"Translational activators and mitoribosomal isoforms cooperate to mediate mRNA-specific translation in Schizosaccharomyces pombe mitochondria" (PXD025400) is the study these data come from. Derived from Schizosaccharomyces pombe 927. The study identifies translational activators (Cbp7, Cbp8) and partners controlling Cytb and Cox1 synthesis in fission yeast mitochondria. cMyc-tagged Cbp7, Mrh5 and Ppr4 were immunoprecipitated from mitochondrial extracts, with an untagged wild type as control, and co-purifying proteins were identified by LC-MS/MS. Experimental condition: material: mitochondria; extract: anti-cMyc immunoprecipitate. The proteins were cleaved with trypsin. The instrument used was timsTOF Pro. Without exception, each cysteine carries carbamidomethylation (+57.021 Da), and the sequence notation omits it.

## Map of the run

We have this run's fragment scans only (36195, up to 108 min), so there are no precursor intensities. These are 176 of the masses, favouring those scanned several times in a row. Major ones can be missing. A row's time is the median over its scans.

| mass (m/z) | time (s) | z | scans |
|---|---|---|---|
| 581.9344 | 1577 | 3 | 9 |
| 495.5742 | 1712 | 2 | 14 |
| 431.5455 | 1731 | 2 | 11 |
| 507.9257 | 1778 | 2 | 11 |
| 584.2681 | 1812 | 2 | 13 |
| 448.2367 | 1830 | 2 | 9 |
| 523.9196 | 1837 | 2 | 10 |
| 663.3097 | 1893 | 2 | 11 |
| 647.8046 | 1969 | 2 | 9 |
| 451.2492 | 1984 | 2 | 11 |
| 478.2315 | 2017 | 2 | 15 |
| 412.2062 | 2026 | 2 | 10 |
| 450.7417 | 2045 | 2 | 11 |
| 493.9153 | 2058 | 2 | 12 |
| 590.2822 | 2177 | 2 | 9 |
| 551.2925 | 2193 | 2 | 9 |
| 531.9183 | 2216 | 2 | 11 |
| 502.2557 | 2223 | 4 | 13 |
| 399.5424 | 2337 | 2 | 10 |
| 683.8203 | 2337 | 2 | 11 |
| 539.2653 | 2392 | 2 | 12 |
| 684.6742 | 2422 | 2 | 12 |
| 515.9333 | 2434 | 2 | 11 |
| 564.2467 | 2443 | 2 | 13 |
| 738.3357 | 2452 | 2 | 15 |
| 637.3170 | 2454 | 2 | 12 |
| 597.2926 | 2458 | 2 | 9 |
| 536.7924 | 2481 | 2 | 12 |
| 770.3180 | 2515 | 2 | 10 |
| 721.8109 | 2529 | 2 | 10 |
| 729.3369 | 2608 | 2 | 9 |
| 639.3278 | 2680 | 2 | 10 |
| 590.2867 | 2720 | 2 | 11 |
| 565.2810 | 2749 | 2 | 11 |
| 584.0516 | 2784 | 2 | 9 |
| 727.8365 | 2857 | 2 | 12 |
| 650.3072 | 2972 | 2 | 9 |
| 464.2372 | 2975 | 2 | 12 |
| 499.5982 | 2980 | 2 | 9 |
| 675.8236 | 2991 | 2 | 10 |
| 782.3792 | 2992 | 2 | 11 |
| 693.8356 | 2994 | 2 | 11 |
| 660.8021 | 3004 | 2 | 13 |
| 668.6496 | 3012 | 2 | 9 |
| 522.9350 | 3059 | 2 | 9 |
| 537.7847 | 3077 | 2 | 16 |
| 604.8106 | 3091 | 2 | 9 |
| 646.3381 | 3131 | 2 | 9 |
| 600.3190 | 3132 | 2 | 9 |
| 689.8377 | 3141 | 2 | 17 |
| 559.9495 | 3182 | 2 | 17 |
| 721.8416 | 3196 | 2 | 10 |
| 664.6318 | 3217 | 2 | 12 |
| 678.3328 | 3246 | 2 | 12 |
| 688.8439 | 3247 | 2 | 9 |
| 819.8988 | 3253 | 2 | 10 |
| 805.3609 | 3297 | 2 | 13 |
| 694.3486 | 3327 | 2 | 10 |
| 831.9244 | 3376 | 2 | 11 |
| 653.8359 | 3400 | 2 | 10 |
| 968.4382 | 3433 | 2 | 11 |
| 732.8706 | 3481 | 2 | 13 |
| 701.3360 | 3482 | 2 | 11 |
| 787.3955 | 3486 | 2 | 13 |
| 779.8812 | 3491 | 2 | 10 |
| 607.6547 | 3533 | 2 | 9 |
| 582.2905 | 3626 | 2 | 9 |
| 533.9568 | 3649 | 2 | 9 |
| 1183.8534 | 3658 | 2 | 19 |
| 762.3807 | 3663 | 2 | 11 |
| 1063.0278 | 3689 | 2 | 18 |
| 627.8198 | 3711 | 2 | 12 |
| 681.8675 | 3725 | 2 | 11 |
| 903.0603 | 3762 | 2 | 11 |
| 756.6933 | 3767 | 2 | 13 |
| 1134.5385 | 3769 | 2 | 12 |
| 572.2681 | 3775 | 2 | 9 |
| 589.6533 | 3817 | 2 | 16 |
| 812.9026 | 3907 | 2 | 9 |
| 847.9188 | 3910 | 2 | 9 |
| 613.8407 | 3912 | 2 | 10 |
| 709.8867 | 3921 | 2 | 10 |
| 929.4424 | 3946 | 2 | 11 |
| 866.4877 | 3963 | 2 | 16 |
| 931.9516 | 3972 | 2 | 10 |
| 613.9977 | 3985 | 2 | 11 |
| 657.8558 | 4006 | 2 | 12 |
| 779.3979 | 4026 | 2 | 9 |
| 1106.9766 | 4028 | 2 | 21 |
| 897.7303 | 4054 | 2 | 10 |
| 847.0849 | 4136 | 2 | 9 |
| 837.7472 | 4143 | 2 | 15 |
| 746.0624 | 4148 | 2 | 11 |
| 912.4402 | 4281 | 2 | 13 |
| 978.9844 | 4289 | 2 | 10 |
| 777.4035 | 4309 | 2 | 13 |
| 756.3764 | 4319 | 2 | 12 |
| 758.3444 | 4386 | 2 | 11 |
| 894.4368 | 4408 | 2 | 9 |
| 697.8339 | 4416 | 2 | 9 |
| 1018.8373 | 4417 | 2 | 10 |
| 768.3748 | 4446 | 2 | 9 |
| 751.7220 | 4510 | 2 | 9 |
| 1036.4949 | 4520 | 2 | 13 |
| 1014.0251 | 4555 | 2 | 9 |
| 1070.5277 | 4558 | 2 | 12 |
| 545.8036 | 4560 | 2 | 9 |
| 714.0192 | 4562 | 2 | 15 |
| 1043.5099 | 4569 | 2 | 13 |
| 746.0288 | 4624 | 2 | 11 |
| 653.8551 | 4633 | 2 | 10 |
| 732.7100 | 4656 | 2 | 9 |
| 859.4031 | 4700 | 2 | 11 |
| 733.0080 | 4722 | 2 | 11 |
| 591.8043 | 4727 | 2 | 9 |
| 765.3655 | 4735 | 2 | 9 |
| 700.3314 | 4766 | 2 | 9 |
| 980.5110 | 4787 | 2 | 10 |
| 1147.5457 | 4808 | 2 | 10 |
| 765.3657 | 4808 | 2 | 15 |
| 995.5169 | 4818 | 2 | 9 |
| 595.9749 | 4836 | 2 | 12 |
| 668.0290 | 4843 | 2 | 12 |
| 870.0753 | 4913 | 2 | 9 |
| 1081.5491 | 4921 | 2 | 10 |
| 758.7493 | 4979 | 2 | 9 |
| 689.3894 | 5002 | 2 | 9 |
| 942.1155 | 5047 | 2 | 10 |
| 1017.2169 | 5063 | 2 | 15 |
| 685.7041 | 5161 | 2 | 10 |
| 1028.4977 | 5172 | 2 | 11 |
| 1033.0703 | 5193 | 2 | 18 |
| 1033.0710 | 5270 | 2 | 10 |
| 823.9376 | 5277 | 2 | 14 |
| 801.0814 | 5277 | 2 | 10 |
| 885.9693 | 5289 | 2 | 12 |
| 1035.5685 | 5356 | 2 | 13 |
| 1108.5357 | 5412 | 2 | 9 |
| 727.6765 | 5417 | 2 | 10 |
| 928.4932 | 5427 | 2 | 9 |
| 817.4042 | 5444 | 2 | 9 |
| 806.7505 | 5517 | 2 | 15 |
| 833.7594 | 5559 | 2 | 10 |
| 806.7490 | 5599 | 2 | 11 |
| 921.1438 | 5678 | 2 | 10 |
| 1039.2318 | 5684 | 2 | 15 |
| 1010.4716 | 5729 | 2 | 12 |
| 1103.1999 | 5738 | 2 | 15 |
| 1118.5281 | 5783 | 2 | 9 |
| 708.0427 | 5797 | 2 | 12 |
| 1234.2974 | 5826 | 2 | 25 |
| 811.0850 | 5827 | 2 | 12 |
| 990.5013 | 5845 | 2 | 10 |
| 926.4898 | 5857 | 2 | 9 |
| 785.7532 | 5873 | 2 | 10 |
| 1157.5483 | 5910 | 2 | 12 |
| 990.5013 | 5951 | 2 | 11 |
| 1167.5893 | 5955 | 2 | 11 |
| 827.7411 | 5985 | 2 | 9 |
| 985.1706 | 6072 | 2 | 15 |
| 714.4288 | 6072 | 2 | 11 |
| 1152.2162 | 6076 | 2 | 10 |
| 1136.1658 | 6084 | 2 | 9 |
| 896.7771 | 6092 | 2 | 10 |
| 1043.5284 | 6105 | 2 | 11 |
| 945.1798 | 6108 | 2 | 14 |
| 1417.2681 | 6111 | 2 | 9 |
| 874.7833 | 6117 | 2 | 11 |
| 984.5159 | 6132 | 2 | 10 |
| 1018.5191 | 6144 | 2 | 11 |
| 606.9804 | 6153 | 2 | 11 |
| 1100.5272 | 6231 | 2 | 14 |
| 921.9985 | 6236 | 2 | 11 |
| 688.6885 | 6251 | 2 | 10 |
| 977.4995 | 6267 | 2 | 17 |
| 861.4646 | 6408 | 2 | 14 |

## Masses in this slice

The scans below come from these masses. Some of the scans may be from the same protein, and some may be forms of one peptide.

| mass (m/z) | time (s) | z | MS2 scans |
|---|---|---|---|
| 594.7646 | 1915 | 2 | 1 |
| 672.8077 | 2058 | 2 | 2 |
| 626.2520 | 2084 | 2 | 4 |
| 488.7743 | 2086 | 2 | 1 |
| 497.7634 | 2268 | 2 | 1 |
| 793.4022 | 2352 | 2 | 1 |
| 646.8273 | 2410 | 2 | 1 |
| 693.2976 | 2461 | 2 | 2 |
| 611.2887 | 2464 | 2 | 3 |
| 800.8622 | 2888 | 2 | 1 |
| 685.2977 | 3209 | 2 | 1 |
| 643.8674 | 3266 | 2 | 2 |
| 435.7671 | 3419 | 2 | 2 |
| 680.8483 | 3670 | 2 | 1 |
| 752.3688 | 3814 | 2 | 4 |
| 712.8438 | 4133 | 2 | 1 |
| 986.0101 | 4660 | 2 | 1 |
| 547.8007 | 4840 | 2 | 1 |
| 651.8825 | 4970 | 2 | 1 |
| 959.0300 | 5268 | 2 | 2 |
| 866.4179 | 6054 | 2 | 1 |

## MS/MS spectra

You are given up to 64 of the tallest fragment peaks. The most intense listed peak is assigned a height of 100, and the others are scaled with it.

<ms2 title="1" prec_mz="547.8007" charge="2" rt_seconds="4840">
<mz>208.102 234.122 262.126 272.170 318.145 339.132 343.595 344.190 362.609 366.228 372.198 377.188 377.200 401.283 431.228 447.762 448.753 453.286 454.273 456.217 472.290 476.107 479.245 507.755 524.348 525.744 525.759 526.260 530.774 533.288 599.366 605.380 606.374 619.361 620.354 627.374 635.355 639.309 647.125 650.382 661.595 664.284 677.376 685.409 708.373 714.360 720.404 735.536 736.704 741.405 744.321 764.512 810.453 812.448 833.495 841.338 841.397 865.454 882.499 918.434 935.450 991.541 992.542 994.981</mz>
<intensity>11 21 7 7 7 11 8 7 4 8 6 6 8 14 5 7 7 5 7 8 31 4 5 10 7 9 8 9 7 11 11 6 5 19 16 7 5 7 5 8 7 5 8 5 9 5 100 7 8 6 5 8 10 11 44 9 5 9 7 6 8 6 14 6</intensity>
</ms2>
Assignments:
234.12: a2
272.17: y2
454.27: y4-H2O
472.29: y4
619.36: y5
720.40: y6
833.50: y7
What it could be: {"NFITFSIPR": "99%"}

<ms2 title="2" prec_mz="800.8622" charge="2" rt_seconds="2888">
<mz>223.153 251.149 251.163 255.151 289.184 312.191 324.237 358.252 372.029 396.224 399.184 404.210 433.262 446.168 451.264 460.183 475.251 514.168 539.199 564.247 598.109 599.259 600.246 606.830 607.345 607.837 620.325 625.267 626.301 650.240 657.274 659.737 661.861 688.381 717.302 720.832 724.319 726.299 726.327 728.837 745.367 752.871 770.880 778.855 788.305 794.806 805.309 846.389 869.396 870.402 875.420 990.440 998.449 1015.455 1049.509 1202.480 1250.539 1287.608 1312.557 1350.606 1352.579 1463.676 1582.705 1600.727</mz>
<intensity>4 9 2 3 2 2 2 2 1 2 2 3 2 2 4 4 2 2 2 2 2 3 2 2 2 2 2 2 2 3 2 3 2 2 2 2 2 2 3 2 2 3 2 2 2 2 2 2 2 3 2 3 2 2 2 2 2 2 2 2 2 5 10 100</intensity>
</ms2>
Assignments:
223.15: a2
251.15: b2
289.18: y3
399.18: b7 2+
404.21: y4
433.26: b4-H2O
446.17: VCDA internal
451.26: b4
475.25: y5
599.26: b11 2+
625.27: y12 2+
726.33: b6
875.42: y9
990.44: y10
1312.56: b12
1350.61: y13
1463.68: y14
1600.73: prec
What it could be: {"HLTVCDAAEEADAAK": "99%"}

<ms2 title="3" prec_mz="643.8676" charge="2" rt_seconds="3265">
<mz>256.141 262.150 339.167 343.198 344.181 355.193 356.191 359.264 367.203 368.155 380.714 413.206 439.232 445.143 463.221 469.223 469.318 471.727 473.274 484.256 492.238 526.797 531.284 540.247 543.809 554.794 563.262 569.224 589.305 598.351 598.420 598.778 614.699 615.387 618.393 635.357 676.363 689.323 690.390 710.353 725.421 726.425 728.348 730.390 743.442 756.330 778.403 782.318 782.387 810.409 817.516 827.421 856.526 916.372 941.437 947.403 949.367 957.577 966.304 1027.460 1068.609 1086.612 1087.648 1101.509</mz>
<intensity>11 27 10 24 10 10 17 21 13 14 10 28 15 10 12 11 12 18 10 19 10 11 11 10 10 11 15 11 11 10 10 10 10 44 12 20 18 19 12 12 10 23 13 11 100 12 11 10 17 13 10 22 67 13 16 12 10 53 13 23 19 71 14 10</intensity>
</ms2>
Assignments:
343.20: TLQ internal
344.18: ETL internal
356.19: QQV internal
359.26: y3
413.21: b4-H2O
543.81: y9 2+
598.35: y5-NH3
615.39: y5
635.36: prec-NH3 2+
726.43: y6-NH3
743.44: y6
856.53: y7
957.58: y8
1068.61: y9-H2O
1086.61: y9
What it could be: {"TVETLQQQVIK": "99%"}

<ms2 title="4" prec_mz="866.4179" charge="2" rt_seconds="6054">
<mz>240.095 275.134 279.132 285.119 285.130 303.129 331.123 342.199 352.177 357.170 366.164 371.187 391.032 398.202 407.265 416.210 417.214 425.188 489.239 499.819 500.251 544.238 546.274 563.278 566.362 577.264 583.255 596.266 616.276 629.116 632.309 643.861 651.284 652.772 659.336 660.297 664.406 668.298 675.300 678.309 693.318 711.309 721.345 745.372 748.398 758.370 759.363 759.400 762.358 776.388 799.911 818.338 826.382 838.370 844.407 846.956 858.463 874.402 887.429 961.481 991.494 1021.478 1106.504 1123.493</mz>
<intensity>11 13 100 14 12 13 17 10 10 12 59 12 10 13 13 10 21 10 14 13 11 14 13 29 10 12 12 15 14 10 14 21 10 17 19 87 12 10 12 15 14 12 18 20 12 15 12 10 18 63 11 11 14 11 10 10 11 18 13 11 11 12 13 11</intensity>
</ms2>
Assignments:
275.13: a3
279.13: y2
285.12: b3-H2O
303.13: b3
331.12: QSD internal
366.16: y3
398.20: b4-H2O
416.21: b4
489.24: FNVQ internal
563.28: b5
660.30: b6-NH3
748.40: a7
758.37: b7-H2O
759.36: b7-NH3
776.39: b7
1106.50: b10
What it could be: {"SNTLFNVQSDFLSPY": "99%"}

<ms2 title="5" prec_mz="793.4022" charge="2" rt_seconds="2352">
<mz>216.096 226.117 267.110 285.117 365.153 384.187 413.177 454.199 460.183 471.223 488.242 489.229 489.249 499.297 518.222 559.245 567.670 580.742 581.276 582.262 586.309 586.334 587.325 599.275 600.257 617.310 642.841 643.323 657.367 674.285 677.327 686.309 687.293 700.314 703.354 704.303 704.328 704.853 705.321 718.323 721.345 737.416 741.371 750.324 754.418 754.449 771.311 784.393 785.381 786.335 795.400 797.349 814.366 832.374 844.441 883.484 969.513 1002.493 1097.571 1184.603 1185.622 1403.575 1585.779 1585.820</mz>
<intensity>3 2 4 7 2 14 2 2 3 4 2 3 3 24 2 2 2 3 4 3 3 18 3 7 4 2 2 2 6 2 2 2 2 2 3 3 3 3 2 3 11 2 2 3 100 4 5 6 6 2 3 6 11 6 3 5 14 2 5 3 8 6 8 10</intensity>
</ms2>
Assignments:
216.10: b2
226.12: QP internal
285.12: b3-H2O
384.19: b4-H2O
471.22: b5-H2O
489.23: b5
499.30: y4
586.33: y5
599.28: b6-H2O
600.26: b6-NH3
657.37: y6
686.31: b7-H2O
687.29: b7-NH3
704.33: b7
754.42: y7
784.39: prec-H2O 2+
814.37: b8-H2O
832.37: b8
969.51: y9
1097.57: y10
1184.60: y11
What it could be: {"NTSVSQSQPASPNLR": "99%"}

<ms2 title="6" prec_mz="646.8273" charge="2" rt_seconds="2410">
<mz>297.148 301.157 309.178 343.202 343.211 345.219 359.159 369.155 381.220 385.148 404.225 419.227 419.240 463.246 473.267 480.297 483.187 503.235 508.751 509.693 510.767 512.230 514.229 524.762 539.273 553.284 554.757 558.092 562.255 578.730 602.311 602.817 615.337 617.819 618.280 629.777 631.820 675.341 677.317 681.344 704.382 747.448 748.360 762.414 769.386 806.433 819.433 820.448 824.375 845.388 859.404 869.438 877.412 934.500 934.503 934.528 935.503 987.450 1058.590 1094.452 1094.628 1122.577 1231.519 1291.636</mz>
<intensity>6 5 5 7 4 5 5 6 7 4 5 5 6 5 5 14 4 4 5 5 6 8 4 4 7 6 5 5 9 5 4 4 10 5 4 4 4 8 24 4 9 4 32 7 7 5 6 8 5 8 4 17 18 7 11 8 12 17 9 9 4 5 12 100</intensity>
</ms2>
Assignments:
359.16: b4
381.22: y3
419.23: y7 2+
480.30: y4
602.31: y11-H2O 2+
602.82: y11-H2O 2+ isotope
819.43: y7-H2O
934.50: y8
What it could be: {"AEGTPDEIVPHK": "90%"}

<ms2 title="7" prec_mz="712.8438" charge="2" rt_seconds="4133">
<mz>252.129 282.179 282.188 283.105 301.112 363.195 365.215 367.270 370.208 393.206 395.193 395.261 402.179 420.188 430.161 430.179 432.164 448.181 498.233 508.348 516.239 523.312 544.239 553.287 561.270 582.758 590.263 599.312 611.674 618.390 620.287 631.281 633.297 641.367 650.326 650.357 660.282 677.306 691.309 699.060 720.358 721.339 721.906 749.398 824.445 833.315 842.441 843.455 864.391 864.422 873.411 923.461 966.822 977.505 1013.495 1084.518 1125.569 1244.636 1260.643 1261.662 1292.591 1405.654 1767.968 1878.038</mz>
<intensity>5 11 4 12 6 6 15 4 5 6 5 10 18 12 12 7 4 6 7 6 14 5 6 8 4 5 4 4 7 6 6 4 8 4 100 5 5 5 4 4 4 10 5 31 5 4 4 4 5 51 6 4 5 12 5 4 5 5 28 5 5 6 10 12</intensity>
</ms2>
Assignments:
283.11: b3-H2O
301.11: b3
420.19: a4
430.18: b4-H2O
448.18: b4
544.24: b5-NH3
561.27: b5
633.30: y5-NH3
650.33: y5
749.40: y6
864.42: y7
977.51: y8
What it could be: {"EGNFLDVPYNTR": "90%"}

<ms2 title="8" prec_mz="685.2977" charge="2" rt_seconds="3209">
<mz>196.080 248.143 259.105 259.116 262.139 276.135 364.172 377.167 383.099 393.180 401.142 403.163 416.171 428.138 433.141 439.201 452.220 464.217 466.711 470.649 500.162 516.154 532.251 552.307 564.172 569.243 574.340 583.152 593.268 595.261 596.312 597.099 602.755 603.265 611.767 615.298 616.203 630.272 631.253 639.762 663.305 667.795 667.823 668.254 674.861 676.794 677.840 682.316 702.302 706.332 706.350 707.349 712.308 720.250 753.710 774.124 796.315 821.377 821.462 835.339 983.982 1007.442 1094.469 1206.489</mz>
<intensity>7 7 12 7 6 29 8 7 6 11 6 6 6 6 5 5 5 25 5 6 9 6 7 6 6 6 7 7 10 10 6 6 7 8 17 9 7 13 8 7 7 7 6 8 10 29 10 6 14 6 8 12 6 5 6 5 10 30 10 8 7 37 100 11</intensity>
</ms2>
Assignments:
248.14: a2
259.11: b2-NH3
262.14: y2
276.14: b2
393.18: y3
403.16: b4-NH3
464.22: y4
466.71: y8-H2O 2+
593.27: y5
602.76: y11-H2O 2+
611.77: y11 2+
676.79: prec-NH3 2+
706.35: y6
821.38: y7
1007.44: y9
1094.47: y10
What it could be: {"FQSGEDLEAMDK": "99%"}

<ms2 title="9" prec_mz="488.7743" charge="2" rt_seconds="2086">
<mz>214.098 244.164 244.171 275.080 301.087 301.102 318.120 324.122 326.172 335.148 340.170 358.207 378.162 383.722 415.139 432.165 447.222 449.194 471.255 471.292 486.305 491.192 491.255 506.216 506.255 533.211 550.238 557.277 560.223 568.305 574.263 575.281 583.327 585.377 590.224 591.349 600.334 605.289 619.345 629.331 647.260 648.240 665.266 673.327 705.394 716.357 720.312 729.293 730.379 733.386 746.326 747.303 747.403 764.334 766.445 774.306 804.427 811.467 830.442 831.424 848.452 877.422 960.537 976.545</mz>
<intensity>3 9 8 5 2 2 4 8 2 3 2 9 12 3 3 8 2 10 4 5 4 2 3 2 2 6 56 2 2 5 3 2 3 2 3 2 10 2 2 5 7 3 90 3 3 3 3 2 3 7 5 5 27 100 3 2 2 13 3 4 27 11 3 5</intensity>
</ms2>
Assignments:
244.16: y2
358.21: y3
471.29: y4
506.26: b4
591.35: a5
600.33: y5
619.35: b5
705.39: a6
716.36: b6-NH3
730.38: y6-NH3
733.39: b6
747.40: y6
830.44: b7
831.42: y7-NH3
848.45: y7
976.55: prec
What it could be: {"KTFEINPK": "99%"}
Looks chimeric with: TLVDTNCR (2+, m/z 489.74): y2 335.15, y3 449.19, y4 550.24, y5 665.27, y6 764.33, y7 877.42

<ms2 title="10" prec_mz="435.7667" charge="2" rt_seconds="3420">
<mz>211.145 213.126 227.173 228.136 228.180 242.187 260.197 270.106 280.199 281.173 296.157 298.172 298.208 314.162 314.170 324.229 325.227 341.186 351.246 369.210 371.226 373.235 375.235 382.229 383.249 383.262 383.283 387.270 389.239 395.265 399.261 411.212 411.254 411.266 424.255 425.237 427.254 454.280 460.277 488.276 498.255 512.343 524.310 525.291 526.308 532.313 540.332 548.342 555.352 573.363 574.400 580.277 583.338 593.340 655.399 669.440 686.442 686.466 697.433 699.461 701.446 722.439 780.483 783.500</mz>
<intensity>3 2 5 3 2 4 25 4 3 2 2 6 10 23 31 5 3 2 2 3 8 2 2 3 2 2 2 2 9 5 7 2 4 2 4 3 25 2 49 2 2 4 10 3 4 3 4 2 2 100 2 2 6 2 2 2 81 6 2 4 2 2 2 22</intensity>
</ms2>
Assignments:
211.15: PI internal
242.19: y2-H2O
260.20: y2
298.17: b3
314.17: IAE internal
324.23: PII internal
371.23: y3-H2O
383.25: y7-H2O 2+
389.24: y3
395.27: PIIA internal
411.27: b4
427.25: prec-NH3 2+
460.28: y4
524.31: PIIAE internal
555.35: y5-H2O
573.36: y5
593.34: b6-H2O
686.44: y6
783.50: y7
What it could be: {"SPIIAELK": "99%"}

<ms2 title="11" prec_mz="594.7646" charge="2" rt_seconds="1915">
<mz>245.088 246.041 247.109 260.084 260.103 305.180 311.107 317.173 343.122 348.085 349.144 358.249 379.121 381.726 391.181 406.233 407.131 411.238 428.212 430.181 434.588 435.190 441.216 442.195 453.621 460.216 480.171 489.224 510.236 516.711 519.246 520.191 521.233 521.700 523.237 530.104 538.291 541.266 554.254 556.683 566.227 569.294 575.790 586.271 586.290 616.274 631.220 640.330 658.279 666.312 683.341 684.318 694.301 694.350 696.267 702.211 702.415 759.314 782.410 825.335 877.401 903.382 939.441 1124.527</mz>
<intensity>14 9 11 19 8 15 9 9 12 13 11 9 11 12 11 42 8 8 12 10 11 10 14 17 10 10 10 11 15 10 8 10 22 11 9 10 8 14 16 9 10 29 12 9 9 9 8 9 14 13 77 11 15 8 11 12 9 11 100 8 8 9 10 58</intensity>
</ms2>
Assignments:
260.08: b3
305.18: y3
406.23: y4
442.20: b5-CH4SO
569.29: y5
666.31: y6-NH3
683.34: y6
782.41: y7
What it could be: {"SGDM(ox)VNYTTGK": "99%"}

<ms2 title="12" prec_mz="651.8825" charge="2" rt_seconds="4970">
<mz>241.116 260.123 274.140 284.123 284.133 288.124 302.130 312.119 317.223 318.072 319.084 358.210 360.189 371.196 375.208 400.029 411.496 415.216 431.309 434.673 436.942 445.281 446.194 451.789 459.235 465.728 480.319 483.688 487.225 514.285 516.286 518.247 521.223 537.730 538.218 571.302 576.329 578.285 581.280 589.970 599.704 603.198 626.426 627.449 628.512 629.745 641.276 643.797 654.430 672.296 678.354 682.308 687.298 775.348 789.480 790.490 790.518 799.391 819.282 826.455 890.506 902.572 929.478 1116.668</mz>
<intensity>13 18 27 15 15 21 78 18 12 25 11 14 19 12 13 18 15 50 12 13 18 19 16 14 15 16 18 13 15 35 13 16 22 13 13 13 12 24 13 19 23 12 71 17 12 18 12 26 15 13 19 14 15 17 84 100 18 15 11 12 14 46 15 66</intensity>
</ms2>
Assignments:
274.14: a3
284.12: b3-H2O
302.13: b3
317.22: y3
360.19: YPV internal
415.22: SDVL internal
451.79: y8 2+
480.32: PVIGL internal
514.29: b5
626.43: y6
789.48: y7
902.57: y8
1116.67: y10
What it could be: {"VSDVLYPVIGLK": "99%"}

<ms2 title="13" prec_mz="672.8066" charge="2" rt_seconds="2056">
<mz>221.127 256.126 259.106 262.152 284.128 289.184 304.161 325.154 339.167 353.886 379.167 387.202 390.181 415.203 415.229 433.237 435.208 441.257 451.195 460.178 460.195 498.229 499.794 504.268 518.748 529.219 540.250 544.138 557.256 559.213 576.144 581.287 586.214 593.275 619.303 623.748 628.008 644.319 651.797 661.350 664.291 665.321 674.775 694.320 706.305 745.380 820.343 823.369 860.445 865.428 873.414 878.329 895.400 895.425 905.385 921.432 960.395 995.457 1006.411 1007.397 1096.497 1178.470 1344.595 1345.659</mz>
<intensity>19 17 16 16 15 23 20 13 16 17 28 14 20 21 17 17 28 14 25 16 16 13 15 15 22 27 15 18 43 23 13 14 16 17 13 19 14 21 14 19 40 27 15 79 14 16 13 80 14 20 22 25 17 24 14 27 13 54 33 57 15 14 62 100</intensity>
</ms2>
Assignments:
221.13: a2
415.23: y4-H2O
433.24: y4
498.23: y9 2+
540.25: y10-NH3 2+
593.28: y5
664.29: prec-NH3 2+
694.32: y6
823.37: y7
995.46: y9
1096.50: y10
What it could be: {"TFTTAETCTNAK": "99%"}

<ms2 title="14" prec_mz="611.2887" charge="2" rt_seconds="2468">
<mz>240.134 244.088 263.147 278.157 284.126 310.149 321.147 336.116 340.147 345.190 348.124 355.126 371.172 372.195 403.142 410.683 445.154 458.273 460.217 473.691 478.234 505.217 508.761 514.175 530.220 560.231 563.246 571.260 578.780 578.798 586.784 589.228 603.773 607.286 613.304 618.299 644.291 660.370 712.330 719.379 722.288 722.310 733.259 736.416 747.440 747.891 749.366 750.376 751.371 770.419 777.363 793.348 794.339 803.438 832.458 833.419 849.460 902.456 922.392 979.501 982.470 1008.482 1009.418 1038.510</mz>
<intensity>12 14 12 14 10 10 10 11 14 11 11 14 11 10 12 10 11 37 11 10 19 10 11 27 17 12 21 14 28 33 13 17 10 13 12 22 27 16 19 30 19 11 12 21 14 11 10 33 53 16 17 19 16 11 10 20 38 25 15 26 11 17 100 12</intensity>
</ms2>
Assignments:
278.16: y2
478.23: y4
505.22: y9 2+
607.29: y5
722.31: y6
793.35: y7
922.39: y8
1009.42: y9
What it could be: {"VISEADEEAMK": "99%"}

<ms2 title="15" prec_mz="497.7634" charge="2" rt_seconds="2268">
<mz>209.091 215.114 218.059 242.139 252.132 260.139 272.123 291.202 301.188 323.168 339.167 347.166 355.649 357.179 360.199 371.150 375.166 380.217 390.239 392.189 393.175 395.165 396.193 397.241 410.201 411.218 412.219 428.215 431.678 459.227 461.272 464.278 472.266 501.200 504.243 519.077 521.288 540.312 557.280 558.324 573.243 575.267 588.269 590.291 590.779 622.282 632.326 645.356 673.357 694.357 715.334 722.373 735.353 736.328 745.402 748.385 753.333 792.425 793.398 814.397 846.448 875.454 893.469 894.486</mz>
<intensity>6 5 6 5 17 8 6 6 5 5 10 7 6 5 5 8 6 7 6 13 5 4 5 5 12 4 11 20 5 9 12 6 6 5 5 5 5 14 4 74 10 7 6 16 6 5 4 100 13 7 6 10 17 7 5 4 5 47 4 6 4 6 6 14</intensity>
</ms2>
Assignments:
412.22: TVNP internal
540.31: y5-H2O
558.32: y5
645.36: y6
875.45: y8-H2O
893.47: y8
What it could be: {"TFTSTVNPK": "25%"}

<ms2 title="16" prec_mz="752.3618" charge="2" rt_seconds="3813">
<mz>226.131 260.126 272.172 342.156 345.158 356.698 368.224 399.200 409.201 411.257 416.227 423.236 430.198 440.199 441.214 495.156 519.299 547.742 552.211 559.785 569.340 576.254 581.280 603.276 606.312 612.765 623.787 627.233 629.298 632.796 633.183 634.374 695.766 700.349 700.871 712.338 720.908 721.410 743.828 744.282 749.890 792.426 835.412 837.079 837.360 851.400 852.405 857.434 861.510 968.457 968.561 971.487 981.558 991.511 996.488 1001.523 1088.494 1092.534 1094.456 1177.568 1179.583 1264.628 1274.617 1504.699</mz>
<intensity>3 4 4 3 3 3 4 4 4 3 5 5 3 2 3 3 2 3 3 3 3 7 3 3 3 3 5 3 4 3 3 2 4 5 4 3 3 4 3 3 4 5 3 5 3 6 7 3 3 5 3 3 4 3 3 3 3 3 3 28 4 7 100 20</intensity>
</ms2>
Assignments:
399.20: y4-NH3
416.23: y4
519.30: b6-H2O
552.21: DIYC internal
576.25: y5
629.30: y11-NH3 2+
852.41: y7
1088.49: b10
1177.57: y10
1274.62: y11
What it could be: {"ASAPPIDIYCPGSR": "90%"}

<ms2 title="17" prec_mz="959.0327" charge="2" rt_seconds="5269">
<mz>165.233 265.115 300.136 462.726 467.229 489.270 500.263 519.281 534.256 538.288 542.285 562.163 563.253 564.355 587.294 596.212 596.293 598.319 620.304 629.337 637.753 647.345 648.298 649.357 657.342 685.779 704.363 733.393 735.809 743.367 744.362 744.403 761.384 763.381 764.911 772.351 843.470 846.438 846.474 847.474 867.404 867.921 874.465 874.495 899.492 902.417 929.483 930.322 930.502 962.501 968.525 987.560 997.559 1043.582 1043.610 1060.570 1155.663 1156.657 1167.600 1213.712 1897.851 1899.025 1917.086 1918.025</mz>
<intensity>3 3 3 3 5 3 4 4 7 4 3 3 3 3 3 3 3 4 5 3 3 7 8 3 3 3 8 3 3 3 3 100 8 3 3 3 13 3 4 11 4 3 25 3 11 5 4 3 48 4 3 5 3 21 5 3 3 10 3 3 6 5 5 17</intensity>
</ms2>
Assignments:
519.28: b4
534.26: LYEQ internal
629.34: b5-H2O
647.35: b5
704.36: b6
733.39: a7
743.37: b7-H2O
744.36: b7-NH3
744.40: y7
761.38: b7
843.47: y8
846.47: a8
874.47: b8
930.50: y9
987.56: b9
1043.58: y10
1155.66: b11-H2O
1156.66: y11
1213.71: y12
What it could be: {"LLYEQGGILSVPGLNTSR": "90%"}

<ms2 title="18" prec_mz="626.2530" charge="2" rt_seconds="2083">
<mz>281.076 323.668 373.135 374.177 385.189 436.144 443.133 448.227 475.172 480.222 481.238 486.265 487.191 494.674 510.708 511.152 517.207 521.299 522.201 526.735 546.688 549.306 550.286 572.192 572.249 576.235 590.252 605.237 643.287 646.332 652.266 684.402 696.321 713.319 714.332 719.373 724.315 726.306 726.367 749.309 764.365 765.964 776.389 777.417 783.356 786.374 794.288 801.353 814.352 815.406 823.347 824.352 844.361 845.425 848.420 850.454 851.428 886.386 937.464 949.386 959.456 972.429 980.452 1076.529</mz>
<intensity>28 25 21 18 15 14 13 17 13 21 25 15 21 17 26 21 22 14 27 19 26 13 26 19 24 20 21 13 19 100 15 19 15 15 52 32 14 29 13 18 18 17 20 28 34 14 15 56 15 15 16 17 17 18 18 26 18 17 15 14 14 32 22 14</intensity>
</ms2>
Assignments:
480.22: y4
643.29: y5
696.32: y6-H2O
714.33: y6
783.36: y7-H2O
801.35: y7
What it could be: {"DTSM(ox)SAYMSSR": "90%"}

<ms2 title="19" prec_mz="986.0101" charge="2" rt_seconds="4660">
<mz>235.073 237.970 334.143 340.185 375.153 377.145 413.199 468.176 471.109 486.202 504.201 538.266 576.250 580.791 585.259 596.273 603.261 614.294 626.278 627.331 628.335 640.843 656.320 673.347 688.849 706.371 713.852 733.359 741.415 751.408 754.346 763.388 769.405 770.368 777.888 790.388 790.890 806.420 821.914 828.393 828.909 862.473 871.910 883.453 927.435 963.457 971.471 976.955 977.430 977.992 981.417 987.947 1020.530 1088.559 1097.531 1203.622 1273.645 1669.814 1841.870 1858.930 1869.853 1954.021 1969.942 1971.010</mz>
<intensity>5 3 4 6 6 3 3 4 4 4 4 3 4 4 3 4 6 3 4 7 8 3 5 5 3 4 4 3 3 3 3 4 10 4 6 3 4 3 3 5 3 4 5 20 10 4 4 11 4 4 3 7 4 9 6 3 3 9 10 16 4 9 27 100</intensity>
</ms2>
Assignments:
340.19: b3
627.33: b6
741.42: a8
751.41: b8-H2O
763.39: y6
769.41: b8
862.47: y7
883.45: b9
963.46: b10-NH3
1088.56: y9
1273.65: y11
1971.01: prec
What it could be: {"IPEVSTAANPEVCLETLK": "90%"}

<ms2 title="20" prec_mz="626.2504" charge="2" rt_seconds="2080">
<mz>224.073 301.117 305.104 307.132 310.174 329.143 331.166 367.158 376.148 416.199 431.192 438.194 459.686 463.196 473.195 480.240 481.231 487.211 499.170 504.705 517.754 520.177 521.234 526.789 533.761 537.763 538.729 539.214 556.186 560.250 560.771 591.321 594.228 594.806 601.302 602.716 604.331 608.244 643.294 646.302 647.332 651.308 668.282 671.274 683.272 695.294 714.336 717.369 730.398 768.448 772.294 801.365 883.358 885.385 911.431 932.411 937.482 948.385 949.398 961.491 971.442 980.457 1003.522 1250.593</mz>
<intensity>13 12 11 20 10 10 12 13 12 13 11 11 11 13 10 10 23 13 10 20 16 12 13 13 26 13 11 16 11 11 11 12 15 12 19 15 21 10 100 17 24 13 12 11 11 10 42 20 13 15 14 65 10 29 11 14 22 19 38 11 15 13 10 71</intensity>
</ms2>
Same precursor as scan 18 and at about the same time. Shared peaks include that scan's y5, y6 and y7.
Assignments:
463.20: y4-NH3
520.18: b5-H2O
643.29: y5
714.34: y6
772.29: b7
801.37: y7
948.39: y8
971.44: y9-CH4SO
What it could be: {"DTSM(ox)SAYMSSR": "99%"}

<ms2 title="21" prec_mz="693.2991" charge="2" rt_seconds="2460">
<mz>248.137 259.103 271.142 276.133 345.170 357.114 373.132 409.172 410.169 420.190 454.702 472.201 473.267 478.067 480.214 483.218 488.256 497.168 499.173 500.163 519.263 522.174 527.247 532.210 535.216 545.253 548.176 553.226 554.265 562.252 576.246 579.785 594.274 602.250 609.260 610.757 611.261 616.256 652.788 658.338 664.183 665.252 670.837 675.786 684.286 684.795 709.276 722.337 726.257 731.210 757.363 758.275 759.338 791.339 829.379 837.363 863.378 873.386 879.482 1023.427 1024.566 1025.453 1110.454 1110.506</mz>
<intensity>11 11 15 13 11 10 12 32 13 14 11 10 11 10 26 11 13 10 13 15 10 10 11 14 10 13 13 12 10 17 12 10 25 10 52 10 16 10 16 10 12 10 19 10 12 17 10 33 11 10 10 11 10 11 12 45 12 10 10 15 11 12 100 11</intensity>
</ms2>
Compared with scan 8, the neutral mass is about 16.00 Da heavier. The peaks in common include scan 8's b2. Shifted by that mass: that scan's y3 to 409.17, y4 to 480.21, y5 to 609.26, y6 to 722.34, y7 to 837.36.
Assignments:
248.14: a2
259.10: b2-NH3
276.13: b2
409.17: y3
420.19: b4
480.21: y4
532.21: b5-NH3
545.25: y5-CH4SO
609.26: y5
610.76: y11-H2O 2+
611.26: y11-NH3 2+
658.34: y6-CH4SO
684.29: prec-H2O 2+
684.80: prec-NH3 2+
722.34: y6
759.34: b7-H2O
837.36: y7
1023.43: y9
1110.45: y10
What it could be: {"FQSGEDLEAM(ox)DK": "99%"}

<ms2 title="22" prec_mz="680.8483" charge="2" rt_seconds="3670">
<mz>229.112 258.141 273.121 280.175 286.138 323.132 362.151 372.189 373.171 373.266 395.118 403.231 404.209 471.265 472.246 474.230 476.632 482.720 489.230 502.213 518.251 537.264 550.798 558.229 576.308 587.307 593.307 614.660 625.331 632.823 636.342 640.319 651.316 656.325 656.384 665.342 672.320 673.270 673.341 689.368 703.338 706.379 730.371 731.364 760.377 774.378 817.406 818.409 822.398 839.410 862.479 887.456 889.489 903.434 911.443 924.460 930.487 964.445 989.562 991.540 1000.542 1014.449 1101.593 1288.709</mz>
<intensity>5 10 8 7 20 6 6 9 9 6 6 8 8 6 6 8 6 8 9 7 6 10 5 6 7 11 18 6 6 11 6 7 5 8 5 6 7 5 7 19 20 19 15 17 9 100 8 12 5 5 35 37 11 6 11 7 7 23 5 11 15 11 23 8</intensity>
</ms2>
Assignments:
273.12: y2-NH3
403.23: y3
474.23: b4
518.25: y4
703.34: y6
774.38: y7
887.46: y8
1000.54: y9
1101.59: y10
What it could be: {"VCTLIANADIDR": "99%"}

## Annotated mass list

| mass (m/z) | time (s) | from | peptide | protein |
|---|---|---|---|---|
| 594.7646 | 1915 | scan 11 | SGDM(ox)VNYTTGK | pgi1 |
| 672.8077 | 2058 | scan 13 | TFTTAETCTNAK | pgi1 |
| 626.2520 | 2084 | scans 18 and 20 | DTSM(ox)SAYMSSR | swo1 |
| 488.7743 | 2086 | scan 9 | KTFEINPK | swo1 |
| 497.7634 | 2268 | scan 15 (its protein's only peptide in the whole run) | TFTSTVNPK (only a guess) | cyp8, if the peptide is right (rests on one peptide) |
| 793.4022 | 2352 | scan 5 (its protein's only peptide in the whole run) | NTSVSQSQPASPNLR | cip1 (rests on one peptide) |
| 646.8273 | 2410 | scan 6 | AEGTPDEIVPHK | pgi1 |
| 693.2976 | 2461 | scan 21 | FQSGEDLEAM(ox)DK | tef3 |
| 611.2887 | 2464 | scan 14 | VISEADEEAMK | tef3 |
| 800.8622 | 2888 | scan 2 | HLTVCDAAEEADAAK | tef3 |
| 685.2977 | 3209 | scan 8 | FQSGEDLEAMDK | tef3 |
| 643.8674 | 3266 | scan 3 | TVETLQQQVIK | ino80 |
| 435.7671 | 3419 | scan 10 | SPIIAELK | swo1 |
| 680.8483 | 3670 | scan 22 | VCTLIANADIDR | tef3 |
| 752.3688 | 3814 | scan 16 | ASAPPIDIYCPGSR | ino80 |
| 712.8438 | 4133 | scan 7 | EGNFLDVPYNTR | ino80 |
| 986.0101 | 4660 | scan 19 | IPEVSTAANPEVCLETLK | tef3 |
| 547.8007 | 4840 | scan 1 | NFITFSIPR | ino80 |
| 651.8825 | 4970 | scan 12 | VSDVLYPVIGLK | gid1 |
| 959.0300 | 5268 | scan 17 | LLYEQGGILSVPGLNTSR | ino80 |
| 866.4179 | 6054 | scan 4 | SNTLFNVQSDFLSPY | gid1 |

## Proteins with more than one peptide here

- Scans 1, 3, 7, 16 and 17: 5 peptides of Chromatin-remodeling ATPase INO80 (ino80, O14148). These scans cover residues 618-628, 1167-1205 and 1343-1356 of its 1604 residues.
- Scans 2, 8, 14, 19, 21 and 22: 5 peptides of Elongation factor 3 (tef3, O94489). These scans cover residues 20-34, 202-213, 333-350, 766-777 and 781-791 of its 1047 residues.
- Scans 4 and 12: 2 peptides of GID complex subunit 1 (gid1, O94712). These scans cover residues 207-218 and 469-483 of its 483 residues.
- Scans 6, 11 and 13: 3 peptides of Glucose-6-phosphate isomerase (pgi1, P78917). These scans cover residues 217-228, 372-382 and 452-463 of its 550 residues.
- Scans 9, 10, 18 and 20: 3 peptides of Heat shock protein 90 homolog (swo1, P41887). These scans cover residues 596-622 of its 704 residues.